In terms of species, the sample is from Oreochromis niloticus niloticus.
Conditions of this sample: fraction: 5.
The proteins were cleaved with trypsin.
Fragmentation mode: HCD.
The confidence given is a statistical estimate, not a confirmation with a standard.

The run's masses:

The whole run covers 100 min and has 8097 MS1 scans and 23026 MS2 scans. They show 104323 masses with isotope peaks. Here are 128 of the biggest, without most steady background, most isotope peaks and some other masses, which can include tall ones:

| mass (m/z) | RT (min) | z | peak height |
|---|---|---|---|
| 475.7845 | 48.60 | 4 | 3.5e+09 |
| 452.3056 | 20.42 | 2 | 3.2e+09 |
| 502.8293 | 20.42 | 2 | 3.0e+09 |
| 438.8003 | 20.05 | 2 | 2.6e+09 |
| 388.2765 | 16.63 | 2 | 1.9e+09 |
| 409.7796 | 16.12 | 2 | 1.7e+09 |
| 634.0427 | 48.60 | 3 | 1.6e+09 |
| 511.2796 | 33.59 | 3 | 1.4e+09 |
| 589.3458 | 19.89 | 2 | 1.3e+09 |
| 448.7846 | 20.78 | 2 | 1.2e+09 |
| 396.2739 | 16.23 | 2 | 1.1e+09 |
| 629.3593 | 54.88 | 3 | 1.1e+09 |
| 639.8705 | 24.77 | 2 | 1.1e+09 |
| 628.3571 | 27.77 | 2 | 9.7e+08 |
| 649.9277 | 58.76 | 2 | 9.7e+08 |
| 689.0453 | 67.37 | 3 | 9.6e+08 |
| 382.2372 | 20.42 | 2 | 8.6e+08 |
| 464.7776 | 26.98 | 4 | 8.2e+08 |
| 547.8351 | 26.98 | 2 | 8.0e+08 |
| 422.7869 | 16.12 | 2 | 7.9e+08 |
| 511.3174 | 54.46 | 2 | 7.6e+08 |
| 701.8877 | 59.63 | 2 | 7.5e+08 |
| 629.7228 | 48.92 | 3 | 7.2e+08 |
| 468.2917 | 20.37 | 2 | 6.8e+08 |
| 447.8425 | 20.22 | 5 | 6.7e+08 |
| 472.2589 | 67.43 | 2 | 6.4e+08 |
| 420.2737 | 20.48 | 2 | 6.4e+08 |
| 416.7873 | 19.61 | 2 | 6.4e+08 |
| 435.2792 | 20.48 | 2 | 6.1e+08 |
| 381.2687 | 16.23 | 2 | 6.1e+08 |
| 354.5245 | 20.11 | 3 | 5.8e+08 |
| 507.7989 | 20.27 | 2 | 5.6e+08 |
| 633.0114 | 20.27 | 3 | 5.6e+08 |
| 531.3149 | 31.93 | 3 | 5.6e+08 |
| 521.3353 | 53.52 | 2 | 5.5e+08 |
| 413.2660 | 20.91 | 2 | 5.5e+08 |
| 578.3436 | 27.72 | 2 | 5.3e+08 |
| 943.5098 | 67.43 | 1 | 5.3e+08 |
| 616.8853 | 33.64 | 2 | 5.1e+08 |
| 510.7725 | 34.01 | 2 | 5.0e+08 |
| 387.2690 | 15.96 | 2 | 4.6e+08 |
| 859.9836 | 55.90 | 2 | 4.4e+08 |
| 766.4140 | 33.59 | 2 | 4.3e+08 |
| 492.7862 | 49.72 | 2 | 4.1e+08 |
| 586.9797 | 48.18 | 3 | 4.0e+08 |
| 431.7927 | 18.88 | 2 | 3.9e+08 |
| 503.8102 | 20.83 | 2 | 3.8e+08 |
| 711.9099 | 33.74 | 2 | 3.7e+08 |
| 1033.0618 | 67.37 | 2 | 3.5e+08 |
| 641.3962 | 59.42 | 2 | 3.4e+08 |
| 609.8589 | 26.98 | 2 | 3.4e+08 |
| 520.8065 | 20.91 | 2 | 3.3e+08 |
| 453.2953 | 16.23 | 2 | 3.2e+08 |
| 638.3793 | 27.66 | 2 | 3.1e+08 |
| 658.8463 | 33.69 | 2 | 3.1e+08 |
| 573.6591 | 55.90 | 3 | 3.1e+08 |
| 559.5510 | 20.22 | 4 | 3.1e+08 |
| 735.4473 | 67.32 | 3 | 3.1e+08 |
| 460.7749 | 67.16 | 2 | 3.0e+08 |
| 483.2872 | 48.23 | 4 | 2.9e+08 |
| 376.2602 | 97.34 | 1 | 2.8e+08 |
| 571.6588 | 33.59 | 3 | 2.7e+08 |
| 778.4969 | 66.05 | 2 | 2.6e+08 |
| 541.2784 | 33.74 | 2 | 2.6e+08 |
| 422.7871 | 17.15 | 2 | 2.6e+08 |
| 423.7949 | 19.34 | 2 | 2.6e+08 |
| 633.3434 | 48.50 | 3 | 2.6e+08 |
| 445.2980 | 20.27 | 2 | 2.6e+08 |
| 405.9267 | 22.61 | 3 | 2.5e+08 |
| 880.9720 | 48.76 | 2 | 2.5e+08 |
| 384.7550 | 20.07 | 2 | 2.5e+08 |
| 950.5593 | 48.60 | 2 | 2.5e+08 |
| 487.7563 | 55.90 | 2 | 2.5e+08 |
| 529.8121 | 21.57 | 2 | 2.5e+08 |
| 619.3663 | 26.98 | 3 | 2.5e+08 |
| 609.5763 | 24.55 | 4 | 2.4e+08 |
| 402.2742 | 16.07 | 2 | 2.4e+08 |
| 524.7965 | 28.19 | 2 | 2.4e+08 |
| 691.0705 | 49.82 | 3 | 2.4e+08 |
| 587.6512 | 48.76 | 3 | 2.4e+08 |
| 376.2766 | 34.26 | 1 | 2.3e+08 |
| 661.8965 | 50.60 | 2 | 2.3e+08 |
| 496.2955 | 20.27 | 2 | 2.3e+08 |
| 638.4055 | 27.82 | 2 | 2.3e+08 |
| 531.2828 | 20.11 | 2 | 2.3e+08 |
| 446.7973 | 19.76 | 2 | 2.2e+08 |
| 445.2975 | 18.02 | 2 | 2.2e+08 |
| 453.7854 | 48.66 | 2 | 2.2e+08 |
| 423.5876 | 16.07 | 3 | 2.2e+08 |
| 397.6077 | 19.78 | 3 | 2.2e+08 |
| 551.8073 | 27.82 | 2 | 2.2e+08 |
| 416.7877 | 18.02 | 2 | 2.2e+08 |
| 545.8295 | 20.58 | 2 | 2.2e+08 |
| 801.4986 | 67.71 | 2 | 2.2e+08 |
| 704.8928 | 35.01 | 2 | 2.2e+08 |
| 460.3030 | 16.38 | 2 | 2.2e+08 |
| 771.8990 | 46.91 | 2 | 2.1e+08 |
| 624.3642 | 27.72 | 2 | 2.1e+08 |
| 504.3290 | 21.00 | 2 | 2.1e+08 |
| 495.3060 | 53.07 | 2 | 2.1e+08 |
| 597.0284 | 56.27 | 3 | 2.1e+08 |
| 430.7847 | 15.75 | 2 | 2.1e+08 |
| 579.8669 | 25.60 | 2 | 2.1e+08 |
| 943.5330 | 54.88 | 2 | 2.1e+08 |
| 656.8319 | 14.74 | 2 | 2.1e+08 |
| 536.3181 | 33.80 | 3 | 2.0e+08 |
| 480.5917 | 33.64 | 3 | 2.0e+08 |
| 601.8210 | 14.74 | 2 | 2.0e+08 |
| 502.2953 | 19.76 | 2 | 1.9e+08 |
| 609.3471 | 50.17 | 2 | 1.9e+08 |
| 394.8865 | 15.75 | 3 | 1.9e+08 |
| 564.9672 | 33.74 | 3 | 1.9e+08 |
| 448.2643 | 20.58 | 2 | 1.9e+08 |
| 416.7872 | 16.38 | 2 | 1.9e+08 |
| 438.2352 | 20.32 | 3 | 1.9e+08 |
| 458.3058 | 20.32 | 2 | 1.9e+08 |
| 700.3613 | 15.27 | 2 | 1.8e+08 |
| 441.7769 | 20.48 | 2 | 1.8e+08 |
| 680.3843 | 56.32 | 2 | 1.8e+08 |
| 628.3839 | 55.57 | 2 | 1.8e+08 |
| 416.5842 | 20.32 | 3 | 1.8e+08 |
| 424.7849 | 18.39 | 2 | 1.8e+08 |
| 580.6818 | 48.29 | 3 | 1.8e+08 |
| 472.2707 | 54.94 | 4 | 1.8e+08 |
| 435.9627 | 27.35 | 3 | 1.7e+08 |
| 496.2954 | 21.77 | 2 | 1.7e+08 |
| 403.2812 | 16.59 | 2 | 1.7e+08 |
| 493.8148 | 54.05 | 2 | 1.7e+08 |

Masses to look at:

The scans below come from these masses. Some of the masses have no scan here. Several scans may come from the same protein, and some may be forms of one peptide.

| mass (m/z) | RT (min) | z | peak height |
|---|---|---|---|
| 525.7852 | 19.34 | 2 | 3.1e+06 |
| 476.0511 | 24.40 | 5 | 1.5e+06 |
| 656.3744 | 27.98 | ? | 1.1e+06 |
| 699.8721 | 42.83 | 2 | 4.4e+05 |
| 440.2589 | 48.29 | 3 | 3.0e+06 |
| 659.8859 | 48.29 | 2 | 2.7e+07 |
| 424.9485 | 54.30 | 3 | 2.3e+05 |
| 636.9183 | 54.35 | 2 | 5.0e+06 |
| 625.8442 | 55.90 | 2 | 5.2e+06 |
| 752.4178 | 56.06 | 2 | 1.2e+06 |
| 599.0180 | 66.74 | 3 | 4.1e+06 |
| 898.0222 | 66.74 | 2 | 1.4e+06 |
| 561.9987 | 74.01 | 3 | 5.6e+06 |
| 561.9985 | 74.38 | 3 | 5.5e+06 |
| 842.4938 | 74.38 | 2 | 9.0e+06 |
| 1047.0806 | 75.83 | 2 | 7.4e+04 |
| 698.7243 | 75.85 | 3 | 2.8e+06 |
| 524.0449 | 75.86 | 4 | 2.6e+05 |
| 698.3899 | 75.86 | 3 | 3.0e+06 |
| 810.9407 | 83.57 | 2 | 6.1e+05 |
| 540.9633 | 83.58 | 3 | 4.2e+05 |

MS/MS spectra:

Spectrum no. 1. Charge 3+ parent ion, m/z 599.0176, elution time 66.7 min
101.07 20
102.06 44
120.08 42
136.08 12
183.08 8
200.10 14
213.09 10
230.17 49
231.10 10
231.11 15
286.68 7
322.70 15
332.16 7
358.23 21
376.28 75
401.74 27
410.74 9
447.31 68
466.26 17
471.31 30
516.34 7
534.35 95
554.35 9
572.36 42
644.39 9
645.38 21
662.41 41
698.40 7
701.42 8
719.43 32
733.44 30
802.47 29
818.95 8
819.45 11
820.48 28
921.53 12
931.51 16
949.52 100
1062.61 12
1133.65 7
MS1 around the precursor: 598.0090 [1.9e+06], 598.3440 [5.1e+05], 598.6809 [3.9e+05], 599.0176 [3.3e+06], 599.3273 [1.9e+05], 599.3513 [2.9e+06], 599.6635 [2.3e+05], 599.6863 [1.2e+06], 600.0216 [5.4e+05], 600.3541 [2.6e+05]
Call: (+229.16)-QLTFTEIAQSAK(+229.16)
Reliability: very strong, 99%
Identified fragments: 949.52 = b(6); 534.35 = y(3); 376.28 = y(1); 447.31 = y(2); 230.17 = tag ion; 102.06 = immonium E; 120.08 = immonium F; 572.36 = b(3); 662.41 = y(4); 719.43 = b(4); 471.31 = b(2); 733.44 = y(5); 802.47 = b(5)-H2O; 820.48 = b(5); 358.23 = b(1); 645.38 = y(4)-NH3; 101.07 = immonium Q; 931.51 = b(6)-H2O; 322.70 = y(4)-H2O++; 200.10 = int AQ; 1062.61 = b(7); 921.53 = a(6); 231.10 = int TE; 213.09 = int TE-H2O; 554.35 = b(3)-H2O; 644.39 = y(4)-H2O; 701.42 = b(4)-H2O; 1133.65 = b(8); 516.34 = y(3)-H2O

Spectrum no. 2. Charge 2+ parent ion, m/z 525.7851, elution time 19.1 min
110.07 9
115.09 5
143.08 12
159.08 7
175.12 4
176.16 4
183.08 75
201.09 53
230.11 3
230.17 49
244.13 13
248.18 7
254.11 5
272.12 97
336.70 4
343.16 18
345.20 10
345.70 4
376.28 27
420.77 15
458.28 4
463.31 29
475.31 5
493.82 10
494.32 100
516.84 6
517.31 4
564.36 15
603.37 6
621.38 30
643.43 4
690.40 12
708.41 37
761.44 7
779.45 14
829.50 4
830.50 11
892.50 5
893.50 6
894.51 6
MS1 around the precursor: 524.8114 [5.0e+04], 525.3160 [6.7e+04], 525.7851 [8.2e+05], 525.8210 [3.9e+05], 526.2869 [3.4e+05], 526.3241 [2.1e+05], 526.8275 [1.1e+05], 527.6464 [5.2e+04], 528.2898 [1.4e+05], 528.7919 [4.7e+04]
Call: (+42.01)-SAAASGTSK(+229.16)
Reliability: very strong, 99%
Identified fragments: 272.12 = b(3); 183.08 = b(2)-H2O; 201.09 = b(2); 230.17 = tag ion; 708.41 = y(5); 621.38 = y(4); 463.31 = y(2); 376.28 = y(1); 343.16 = b(4); 564.36 = y(3); 779.45 = y(6); 244.13 = a(3); 690.40 = y(5)-H2O; 143.08 = int AA; 761.44 = y(6)-H2O; 159.08 = int AS; 603.37 = y(4)-H2O; 115.09 = int AA-CO; 254.11 = b(3)-H2O; 345.70 = y(5)-H2O++; 230.11 = int AAS

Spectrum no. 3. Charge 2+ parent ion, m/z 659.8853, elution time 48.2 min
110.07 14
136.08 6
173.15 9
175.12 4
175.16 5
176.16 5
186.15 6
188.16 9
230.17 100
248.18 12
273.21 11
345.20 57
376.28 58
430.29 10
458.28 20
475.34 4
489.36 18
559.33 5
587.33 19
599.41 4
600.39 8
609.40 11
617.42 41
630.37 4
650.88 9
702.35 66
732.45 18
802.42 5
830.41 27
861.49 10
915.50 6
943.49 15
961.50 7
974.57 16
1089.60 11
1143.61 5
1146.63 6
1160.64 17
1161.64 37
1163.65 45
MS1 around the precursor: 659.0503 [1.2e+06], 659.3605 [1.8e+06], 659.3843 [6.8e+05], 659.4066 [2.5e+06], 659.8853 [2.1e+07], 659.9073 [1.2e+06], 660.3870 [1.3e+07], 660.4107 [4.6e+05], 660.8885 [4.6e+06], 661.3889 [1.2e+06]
Call: (+229.16)-DLEDQLK(+229.16)
Reliability: very strong, 99%
Identified fragments: 230.17 = tag ion; 702.35 = b(4); 376.28 = y(1); 345.20 = b(1); 617.42 = y(3); 830.41 = b(5); 458.28 = b(2); 587.33 = b(3); 732.45 = y(4); 489.36 = y(2); 974.57 = y(6); 943.49 = b(6); 430.29 = a(2); 861.49 = y(5); 650.88 = p-H2O++; 600.39 = y(3)-NH3; 915.50 = a(6); 559.33 = a(3); 802.42 = a(5); 599.41 = y(3)-H2O

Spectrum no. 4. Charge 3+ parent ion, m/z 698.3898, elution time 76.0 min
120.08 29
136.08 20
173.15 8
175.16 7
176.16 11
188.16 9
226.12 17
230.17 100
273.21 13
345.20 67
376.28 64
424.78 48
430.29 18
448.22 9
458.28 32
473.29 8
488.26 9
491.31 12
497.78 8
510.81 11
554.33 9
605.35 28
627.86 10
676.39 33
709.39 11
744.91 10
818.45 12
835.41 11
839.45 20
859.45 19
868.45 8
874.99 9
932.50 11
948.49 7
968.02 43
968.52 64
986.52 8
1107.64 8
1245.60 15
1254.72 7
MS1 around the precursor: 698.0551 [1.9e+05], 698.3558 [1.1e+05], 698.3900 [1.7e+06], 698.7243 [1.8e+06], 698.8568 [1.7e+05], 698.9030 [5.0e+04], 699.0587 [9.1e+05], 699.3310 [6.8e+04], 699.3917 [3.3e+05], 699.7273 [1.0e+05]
Call: (+229.16)-DIFAYFSGDK(+229.16)DK(+229.16)
Reliability: very strong, 99%
Identified fragments: 230.17 = tag ion; 345.20 = b(1); 968.52 = b(6)-H2O; 376.28 = y(1); 424.78 = y(3)++; 676.39 = b(4); 458.28 = b(2); 120.08 = immonium F; 605.35 = b(3); 136.08 = immonium Y; 839.45 = b(5); 859.45 = b(11)++; 430.29 = a(2); 1245.60 = b(9); 818.45 = y(10)++; 491.31 = y(2); 709.39 = y(8)++; 510.81 = y(5)++; 744.91 = y(9)++; 627.86 = y(7)++; 874.99 = y(11)++; 554.33 = y(6)++; 1107.64 = y(6); 986.52 = b(6); 473.29 = y(2)-H2O; 1254.72 = y(7)

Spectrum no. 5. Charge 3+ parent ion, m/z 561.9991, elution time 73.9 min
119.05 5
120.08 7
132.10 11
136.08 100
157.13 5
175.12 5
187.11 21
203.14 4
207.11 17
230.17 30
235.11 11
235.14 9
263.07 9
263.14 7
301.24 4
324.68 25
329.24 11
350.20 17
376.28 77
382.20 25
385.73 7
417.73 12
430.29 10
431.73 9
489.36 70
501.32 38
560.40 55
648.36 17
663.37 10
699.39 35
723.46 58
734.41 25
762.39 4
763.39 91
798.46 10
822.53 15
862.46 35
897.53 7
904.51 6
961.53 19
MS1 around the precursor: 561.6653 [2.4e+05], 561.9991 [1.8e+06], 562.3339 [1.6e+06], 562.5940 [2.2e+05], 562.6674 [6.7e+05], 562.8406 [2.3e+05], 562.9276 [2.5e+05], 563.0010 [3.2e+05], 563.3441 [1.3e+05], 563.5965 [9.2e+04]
Call: (+229.16)-VTAM(+15.99)DVVYALK(+229.16)
Reliability: very strong, 99%
Identified fragments: 136.08 = immonium Y; 763.39 = b(5); 376.28 = y(1); 489.36 = y(2); 723.46 = y(4); 560.40 = y(3); 501.32 = b(3); 862.46 = b(6); 699.39 = b(5)-CH4SO; 230.17 = tag ion; 961.53 = b(7); 207.11 = int YA-CO; 648.36 = b(4); 822.53 = y(5); 235.11 = int YA; 329.24 = b(1); 430.29 = b(2); 798.46 = b(6)-CH4SO; 263.07 = int M(+15.99)D; 235.14 = int VY-CO; 897.53 = b(7)-CH4SO; 263.14 = int VY; 301.24 = a(1)

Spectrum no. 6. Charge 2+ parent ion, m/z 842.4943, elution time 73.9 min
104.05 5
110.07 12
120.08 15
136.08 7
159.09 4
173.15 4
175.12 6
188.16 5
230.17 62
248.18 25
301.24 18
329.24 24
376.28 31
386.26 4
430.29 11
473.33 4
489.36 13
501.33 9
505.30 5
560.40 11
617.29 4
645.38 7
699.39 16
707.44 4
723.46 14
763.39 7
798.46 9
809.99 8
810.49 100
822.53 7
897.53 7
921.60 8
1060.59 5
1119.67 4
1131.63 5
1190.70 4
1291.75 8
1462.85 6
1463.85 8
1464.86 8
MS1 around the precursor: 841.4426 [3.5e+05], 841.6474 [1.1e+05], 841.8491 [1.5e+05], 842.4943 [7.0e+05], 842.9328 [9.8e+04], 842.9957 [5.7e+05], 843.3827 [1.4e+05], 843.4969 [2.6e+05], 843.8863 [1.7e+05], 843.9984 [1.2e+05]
Same neutral mass as scan 5, in a different charge state and at about the same time. Shared peaks include scan 5's b(2), b(3), b(5), y(1), y(2), y(3), y(4) and y(5).
Call: (+229.16)-VTAM(+15.99)DVVYALK(+229.16)
Reliability: very strong, 99%
Identified fragments: 810.49 = p-CH4SO++; 230.17 = tag ion; 376.28 = y(1); 329.24 = b(1); 301.24 = a(1); 699.39 = b(5)-CH4SO; 723.46 = y(4); 489.36 = y(2); 560.40 = y(3); 430.29 = b(2); 501.33 = b(3); 798.46 = b(6)-CH4SO; 1291.75 = y(10)-CH4SO; 921.60 = y(6); 822.53 = y(5); 897.53 = b(7)-CH4SO; 763.39 = b(5); 136.08 = immonium Y; 1060.59 = b(8)-CH4SO; 1131.63 = b(9)-CH4SO; 104.05 = immonium M; 1119.67 = y(8)-CH4SO; 1190.70 = y(9)-CH4SO; 473.33 = a(3)

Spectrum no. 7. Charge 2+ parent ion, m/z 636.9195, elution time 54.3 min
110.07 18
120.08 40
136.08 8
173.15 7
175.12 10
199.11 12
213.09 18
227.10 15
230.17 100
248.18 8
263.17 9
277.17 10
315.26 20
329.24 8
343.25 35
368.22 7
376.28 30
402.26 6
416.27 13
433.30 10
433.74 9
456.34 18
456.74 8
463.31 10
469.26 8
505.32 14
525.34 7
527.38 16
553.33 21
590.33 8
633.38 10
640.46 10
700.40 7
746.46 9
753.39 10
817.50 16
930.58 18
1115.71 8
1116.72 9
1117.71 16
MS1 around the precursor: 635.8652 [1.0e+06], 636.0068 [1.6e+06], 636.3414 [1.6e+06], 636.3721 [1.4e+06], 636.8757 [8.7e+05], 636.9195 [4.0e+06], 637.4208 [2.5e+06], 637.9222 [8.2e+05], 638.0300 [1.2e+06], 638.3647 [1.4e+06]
Call: (+229.16)-IIALQEK(+229.16)
Reliability: strong, 95%
Identified fragments: 230.17 = tag ion; 343.25 = b(1); 376.28 = y(1); 315.26 = a(1); 456.34 = b(2); 930.58 = y(6); 817.50 = y(5); 527.38 = b(3); 505.32 = y(2); 633.38 = y(3); 640.46 = b(4); 746.46 = y(4)

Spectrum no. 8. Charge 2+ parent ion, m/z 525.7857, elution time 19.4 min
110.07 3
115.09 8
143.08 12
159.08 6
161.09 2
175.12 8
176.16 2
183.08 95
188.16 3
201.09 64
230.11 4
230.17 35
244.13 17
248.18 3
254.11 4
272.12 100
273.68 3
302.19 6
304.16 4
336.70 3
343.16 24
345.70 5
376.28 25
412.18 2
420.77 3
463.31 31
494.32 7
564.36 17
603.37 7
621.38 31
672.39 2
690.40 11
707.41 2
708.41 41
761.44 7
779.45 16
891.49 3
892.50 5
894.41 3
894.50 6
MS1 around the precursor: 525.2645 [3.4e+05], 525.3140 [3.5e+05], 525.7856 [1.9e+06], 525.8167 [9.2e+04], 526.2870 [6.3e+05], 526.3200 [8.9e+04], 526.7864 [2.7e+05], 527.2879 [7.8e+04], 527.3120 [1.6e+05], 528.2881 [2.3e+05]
Same precursor as scan 2 and at about the same time. Recurring here: that scan's b(3), b(4), y(1), y(2), y(3), y(4), y(5) and y(6).
Call: (+42.01)-SAAASGTSK(+229.16)
Reliability: very strong, 99%
Identified fragments: 272.12 = b(3); 183.08 = b(2)-H2O; 201.09 = b(2); 708.41 = y(5); 230.17 = tag ion; 463.31 = y(2); 621.38 = y(4); 376.28 = y(1); 343.16 = b(4); 244.13 = a(3); 564.36 = y(3); 779.45 = y(6); 143.08 = int AA; 690.40 = y(5)-H2O; 115.09 = int AA-CO; 761.44 = y(6)-H2O; 603.37 = y(4)-H2O; 302.19 = y(4)-H2O++; 159.08 = int AS; 345.70 = y(5)-H2O++; 254.11 = b(3)-H2O; 230.11 = int AAS; 412.18 = b(5)-H2O

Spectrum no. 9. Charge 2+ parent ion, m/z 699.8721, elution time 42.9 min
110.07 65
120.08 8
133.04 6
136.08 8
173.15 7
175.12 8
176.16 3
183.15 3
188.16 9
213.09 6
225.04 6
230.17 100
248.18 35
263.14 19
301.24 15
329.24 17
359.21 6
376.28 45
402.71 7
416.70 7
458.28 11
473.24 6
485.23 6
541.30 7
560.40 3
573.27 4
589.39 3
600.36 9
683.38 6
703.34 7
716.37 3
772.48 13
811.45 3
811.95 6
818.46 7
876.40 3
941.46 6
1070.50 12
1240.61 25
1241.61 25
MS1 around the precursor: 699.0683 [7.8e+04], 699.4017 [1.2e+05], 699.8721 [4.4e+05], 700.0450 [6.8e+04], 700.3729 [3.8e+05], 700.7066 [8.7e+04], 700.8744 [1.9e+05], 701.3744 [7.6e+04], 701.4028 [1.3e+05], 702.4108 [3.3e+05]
Call: (+229.16)-VEEEC(+57.02)FK(+229.16)
Reliability: strong, 95%
Identified fragments: 230.17 = tag ion; 376.28 = y(1); 329.24 = b(1); 301.24 = a(1); 1070.50 = y(6); 458.28 = b(2); 120.08 = immonium F; 133.04 = immonium C(cam); 683.38 = y(3); 941.46 = y(5); 716.37 = b(4); 876.40 = b(5)

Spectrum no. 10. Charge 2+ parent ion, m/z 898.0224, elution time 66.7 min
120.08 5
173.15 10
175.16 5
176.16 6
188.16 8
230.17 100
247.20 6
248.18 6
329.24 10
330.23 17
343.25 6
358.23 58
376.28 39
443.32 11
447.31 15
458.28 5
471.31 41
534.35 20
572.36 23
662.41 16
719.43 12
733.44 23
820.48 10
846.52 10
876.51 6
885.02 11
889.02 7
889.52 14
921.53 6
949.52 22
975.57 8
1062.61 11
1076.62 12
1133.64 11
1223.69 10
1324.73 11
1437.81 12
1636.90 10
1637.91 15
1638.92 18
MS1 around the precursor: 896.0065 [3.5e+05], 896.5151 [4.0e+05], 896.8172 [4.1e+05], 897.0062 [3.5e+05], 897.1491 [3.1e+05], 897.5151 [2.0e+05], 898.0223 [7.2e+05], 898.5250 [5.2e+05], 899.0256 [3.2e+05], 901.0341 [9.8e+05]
Same neutral mass as scan 1, at another charge and at about the same time. The peaks in common include that scan's b(6), b(7), b(8), y(1), y(2), y(3), y(4) and y(5).
Call: (+229.16)-QLTFTEIAQSAK(+229.16)
Reliability: very strong, 99%
Identified fragments: 230.17 = tag ion; 358.23 = b(1); 471.31 = b(2); 376.28 = y(1); 572.36 = b(3); 733.44 = y(5); 949.52 = b(6); 534.35 = y(3); 330.23 = a(1); 662.41 = y(4); 447.31 = y(2); 889.52 = p-NH3++; 719.43 = b(4); 1076.62 = y(8); 1437.81 = y(11); 1133.64 = b(8); 1062.61 = b(7); 1324.73 = y(10); 443.32 = a(2); 820.48 = b(5); 1223.69 = y(9); 846.52 = y(6); 975.57 = y(7); 889.02 = p-H2O++; 921.53 = a(6); 120.08 = immonium F

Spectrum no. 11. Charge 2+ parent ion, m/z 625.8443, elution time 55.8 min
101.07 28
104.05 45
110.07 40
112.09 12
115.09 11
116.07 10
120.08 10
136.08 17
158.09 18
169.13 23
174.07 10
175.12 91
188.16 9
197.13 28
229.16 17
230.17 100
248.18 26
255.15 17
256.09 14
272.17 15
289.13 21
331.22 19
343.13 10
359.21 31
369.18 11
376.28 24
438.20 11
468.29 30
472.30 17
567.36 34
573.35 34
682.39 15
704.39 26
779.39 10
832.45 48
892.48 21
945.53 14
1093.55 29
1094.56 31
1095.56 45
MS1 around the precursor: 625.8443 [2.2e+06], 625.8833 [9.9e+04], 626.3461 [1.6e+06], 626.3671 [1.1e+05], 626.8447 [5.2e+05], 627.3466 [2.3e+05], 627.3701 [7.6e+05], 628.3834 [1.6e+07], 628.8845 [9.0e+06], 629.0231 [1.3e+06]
Call: (+229.16)-ELTMQIMR
Reliability: very strong, 99%
Identified fragments: 230.17 = tag ion; 175.12 = y(1); 832.45 = b(5); 104.05 = immonium M; 573.35 = b(3); 359.21 = b(1); 101.07 = immonium Q; 704.39 = b(4); 892.48 = y(7); 289.13 = y(2)-NH3; 331.22 = a(1); 158.09 = y(1)-NH3; 472.30 = b(2); 945.53 = b(6); 112.09 = immonium R-NH3; 779.39 = y(6)

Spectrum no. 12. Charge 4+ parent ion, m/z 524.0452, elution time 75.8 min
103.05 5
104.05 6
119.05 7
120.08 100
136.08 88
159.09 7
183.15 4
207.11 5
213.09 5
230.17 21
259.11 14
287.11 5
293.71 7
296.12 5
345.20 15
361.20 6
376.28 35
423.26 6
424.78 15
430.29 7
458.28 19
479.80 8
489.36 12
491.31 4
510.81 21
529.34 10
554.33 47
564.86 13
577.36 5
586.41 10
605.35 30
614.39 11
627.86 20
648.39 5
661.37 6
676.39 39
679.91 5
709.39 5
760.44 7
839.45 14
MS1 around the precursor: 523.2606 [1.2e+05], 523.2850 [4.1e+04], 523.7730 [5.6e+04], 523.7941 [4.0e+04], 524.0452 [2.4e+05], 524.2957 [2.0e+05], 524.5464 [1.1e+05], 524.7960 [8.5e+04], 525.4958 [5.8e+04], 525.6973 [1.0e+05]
Same neutral mass as scan 4, in a different charge state and at about the same time. The peaks in common include scan 4's b(5), y(1), y(2), y(3)++, y(5)++, y(6)++, y(7)++ and y(8)++.
Call: (+229.16)-DIFAYFSGDK(+229.16)DK(+229.16)
Reliability: very strong, 99%
Identified fragments: 120.08 = immonium F; 136.08 = immonium Y; 554.33 = y(6)++; 676.39 = b(4); 376.28 = y(1); 605.35 = b(3); 510.81 = y(5)++; 230.17 = tag ion; 627.86 = y(7)++; 458.28 = b(2); 345.20 = b(1); 424.78 = y(3)++; 839.45 = b(5); 430.29 = a(2); 577.36 = a(3); 648.39 = a(4); 709.39 = y(8)++; 491.31 = y(2)

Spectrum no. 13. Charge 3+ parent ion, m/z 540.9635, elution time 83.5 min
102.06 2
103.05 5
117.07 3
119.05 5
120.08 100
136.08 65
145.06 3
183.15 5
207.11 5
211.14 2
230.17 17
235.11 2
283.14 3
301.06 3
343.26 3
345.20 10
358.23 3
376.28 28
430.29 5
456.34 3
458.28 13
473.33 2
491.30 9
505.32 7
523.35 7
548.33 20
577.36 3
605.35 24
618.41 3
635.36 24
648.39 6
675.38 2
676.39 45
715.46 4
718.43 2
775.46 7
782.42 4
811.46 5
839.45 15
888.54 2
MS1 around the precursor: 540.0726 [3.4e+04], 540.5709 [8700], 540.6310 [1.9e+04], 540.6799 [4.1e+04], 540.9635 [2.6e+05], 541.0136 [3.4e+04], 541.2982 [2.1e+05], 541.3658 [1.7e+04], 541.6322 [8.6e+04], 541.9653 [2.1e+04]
Against scan 4, this peptide measures about 472.28 Da lighter. Shared peaks include scan 4's b(1), b(2), b(3), b(4), b(5), y(1) and y(2). Shifted by that mass: that scan's y(6) to 635.36 (y(4) here), y(7) to 782.42 (y(5) here).
Call: (+229.16)-DIFAYFSGDK(+229.16)
Reliability: very strong, 99%
Identified fragments: 120.08 = immonium F; 136.08 = immonium Y; 676.39 = b(4); 376.28 = y(1); 635.36 = y(4); 605.35 = b(3); 548.33 = y(3); 230.17 = tag ion; 839.45 = b(5); 458.28 = b(2); 345.20 = b(1); 491.30 = y(2); 648.39 = a(4); 811.46 = a(5); 207.11 = int AY-CO; 430.29 = a(2); 782.42 = y(5); 577.36 = a(3); 145.06 = int SG; 117.07 = int SG-CO; 235.11 = int AY

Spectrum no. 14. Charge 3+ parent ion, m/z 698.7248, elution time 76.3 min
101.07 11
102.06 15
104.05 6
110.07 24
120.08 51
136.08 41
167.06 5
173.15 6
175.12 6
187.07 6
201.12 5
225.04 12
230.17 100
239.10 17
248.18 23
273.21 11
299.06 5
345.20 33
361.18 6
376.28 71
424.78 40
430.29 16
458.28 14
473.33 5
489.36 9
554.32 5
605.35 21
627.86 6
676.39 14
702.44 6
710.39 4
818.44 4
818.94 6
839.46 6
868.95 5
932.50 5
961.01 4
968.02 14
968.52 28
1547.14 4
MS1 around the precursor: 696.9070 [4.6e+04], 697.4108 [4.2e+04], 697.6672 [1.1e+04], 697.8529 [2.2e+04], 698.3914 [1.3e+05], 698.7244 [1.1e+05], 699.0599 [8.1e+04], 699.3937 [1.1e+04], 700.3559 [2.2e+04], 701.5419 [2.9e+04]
Call: (+229.16)-DIFAYFSGDK(+229.16)DK(+229.16) at M+1
Reliability: very strong, 99%
Identified fragments: 230.17 = tag ion; 376.28 = y(1); 120.08 = immonium F; 136.08 = immonium Y; 424.78 = y(3)++; 345.20 = b(1); 605.35 = b(3); 430.29 = a(2); 458.28 = b(2); 676.39 = b(4); 818.94 = y(10)++ isotope; 627.86 = y(7)++; 839.46 = b(5); 554.32 = y(6)++; 818.44 = y(10)++

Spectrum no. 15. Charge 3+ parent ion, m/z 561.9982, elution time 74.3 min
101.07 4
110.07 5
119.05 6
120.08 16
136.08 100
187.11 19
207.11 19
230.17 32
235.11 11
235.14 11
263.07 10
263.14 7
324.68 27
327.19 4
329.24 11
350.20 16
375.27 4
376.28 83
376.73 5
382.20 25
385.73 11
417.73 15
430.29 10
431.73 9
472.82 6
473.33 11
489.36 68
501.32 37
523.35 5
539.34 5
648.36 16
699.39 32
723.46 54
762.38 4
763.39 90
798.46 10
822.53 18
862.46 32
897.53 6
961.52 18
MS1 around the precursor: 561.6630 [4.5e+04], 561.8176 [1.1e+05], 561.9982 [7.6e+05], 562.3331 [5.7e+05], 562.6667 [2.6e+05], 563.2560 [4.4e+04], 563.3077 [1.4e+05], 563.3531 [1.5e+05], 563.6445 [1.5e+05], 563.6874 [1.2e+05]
The same neutral mass as scan 6, in a different charge state and at about the same time. The peaks in common include scan 6's b(1), b(2), b(3), b(5), y(1), y(2), y(4) and y(5).
Call: (+229.16)-VTAM(+15.99)DVVYALK(+229.16)
Reliability: very strong, 99%
Identified fragments: 136.08 = immonium Y; 763.39 = b(5); 376.28 = y(1); 489.36 = y(2); 723.46 = y(4); 501.32 = b(3); 862.46 = b(6); 699.39 = b(5)-CH4SO; 230.17 = tag ion; 207.11 = int YA-CO; 822.53 = y(5); 961.52 = b(7); 648.36 = b(4); 235.11 = int YA; 235.14 = int VY-CO; 473.33 = a(3); 329.24 = b(1); 798.46 = b(6)-CH4SO; 430.29 = b(2); 263.07 = int M(+15.99)D; 263.14 = int VY; 897.53 = b(7)-CH4SO

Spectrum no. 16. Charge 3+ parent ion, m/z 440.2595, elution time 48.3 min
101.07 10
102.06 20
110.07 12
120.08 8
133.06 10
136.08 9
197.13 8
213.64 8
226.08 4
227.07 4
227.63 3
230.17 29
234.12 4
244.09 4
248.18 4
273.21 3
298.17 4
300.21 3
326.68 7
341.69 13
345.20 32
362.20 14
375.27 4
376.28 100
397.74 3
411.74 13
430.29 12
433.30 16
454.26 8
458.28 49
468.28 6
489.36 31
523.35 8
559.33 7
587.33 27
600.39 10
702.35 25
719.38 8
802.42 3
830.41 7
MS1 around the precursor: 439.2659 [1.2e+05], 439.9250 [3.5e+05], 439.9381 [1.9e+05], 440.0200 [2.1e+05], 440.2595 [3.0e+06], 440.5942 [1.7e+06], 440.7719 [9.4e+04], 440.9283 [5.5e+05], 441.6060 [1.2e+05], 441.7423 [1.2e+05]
Same neutral mass as scan 3, at another charge and at about the same time. Shared peaks include that scan's b(1), b(2), b(3), b(4), b(5), y(1) and y(2).
Call: (+229.16)-DLEDQLK(+229.16)
Reliability: very strong, 98%
Identified fragments: 376.28 = y(1); 458.28 = b(2); 345.20 = b(1); 489.36 = y(2); 230.17 = tag ion; 587.33 = b(3); 702.35 = b(4); 102.06 = immonium E; 430.29 = a(2); 600.39 = y(3)-NH3; 101.07 = immonium Q; 559.33 = a(3); 830.41 = b(5); 244.09 = int DQ; 802.42 = a(5)

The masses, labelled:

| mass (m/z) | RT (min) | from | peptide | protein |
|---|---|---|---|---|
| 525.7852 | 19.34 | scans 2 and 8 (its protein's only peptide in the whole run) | (+42.01)-SAAASGTSK(+229.16) | HACD2 (rests on one peptide) |
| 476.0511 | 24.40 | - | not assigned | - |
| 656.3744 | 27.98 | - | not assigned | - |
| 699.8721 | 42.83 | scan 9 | (+229.16)-VEEEC(+57.02)FK(+229.16) | TXNDC17 |
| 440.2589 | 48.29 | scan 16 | (+229.16)-DLEDQLK(+229.16) | si:ch211-14a17.10 |
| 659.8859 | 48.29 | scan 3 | (+229.16)-DLEDQLK(+229.16) | si:ch211-14a17.10 |
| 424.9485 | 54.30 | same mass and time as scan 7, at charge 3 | (+229.16)-IIALQEK(+229.16) | si:ch211-14a17.10 |
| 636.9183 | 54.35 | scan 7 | (+229.16)-IIALQEK(+229.16) | si:ch211-14a17.10 |
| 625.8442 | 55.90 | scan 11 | (+229.16)-ELTMQIMR | si:ch211-14a17.10 |
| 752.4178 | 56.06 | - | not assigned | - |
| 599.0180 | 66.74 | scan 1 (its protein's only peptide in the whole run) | (+229.16)-QLTFTEIAQSAK(+229.16) | PSMD13 (rests on one peptide) |
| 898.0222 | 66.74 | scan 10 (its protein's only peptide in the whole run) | (+229.16)-QLTFTEIAQSAK(+229.16) | PSMD13 (rests on one peptide) |
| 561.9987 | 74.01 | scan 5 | (+229.16)-VTAM(+15.99)DVVYALK(+229.16) | Histone H4 (P62796) |
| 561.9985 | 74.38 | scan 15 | (+229.16)-VTAM(+15.99)DVVYALK(+229.16) | Histone H4 (P62796) |
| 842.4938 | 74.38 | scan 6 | (+229.16)-VTAM(+15.99)DVVYALK(+229.16) | Histone H4 (P62796) |
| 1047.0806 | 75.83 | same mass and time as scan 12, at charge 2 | (+229.16)-DIFAYFSGDK(+229.16)DK(+229.16) | TXNDC17 |
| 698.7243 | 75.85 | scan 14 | (+229.16)-DIFAYFSGDK(+229.16)DK(+229.16) at M+1 | TXNDC17 |
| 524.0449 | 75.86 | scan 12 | (+229.16)-DIFAYFSGDK(+229.16)DK(+229.16) | TXNDC17 |
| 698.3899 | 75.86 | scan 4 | (+229.16)-DIFAYFSGDK(+229.16)DK(+229.16) | TXNDC17 |
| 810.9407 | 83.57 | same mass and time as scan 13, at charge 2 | (+229.16)-DIFAYFSGDK(+229.16) | TXNDC17 |
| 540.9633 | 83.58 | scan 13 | (+229.16)-DIFAYFSGDK(+229.16) | TXNDC17 |

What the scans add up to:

- Scans 3, 7, 11 and 16: 3 peptides of Golgin subfamily A member 4 (si:ch211-14a17.10, A0A669CZR7). These scans cover residues 318-325, 1075-1081 and 1695-1701 of its 2100 residues.
- Scans 4, 9, 12, 13 and 14: 3 peptides of Thioredoxin domain-containing protein 17 (TXNDC17, A0A669BUA9). These scans cover residues 26-37 and 106-112 of its 123 residues.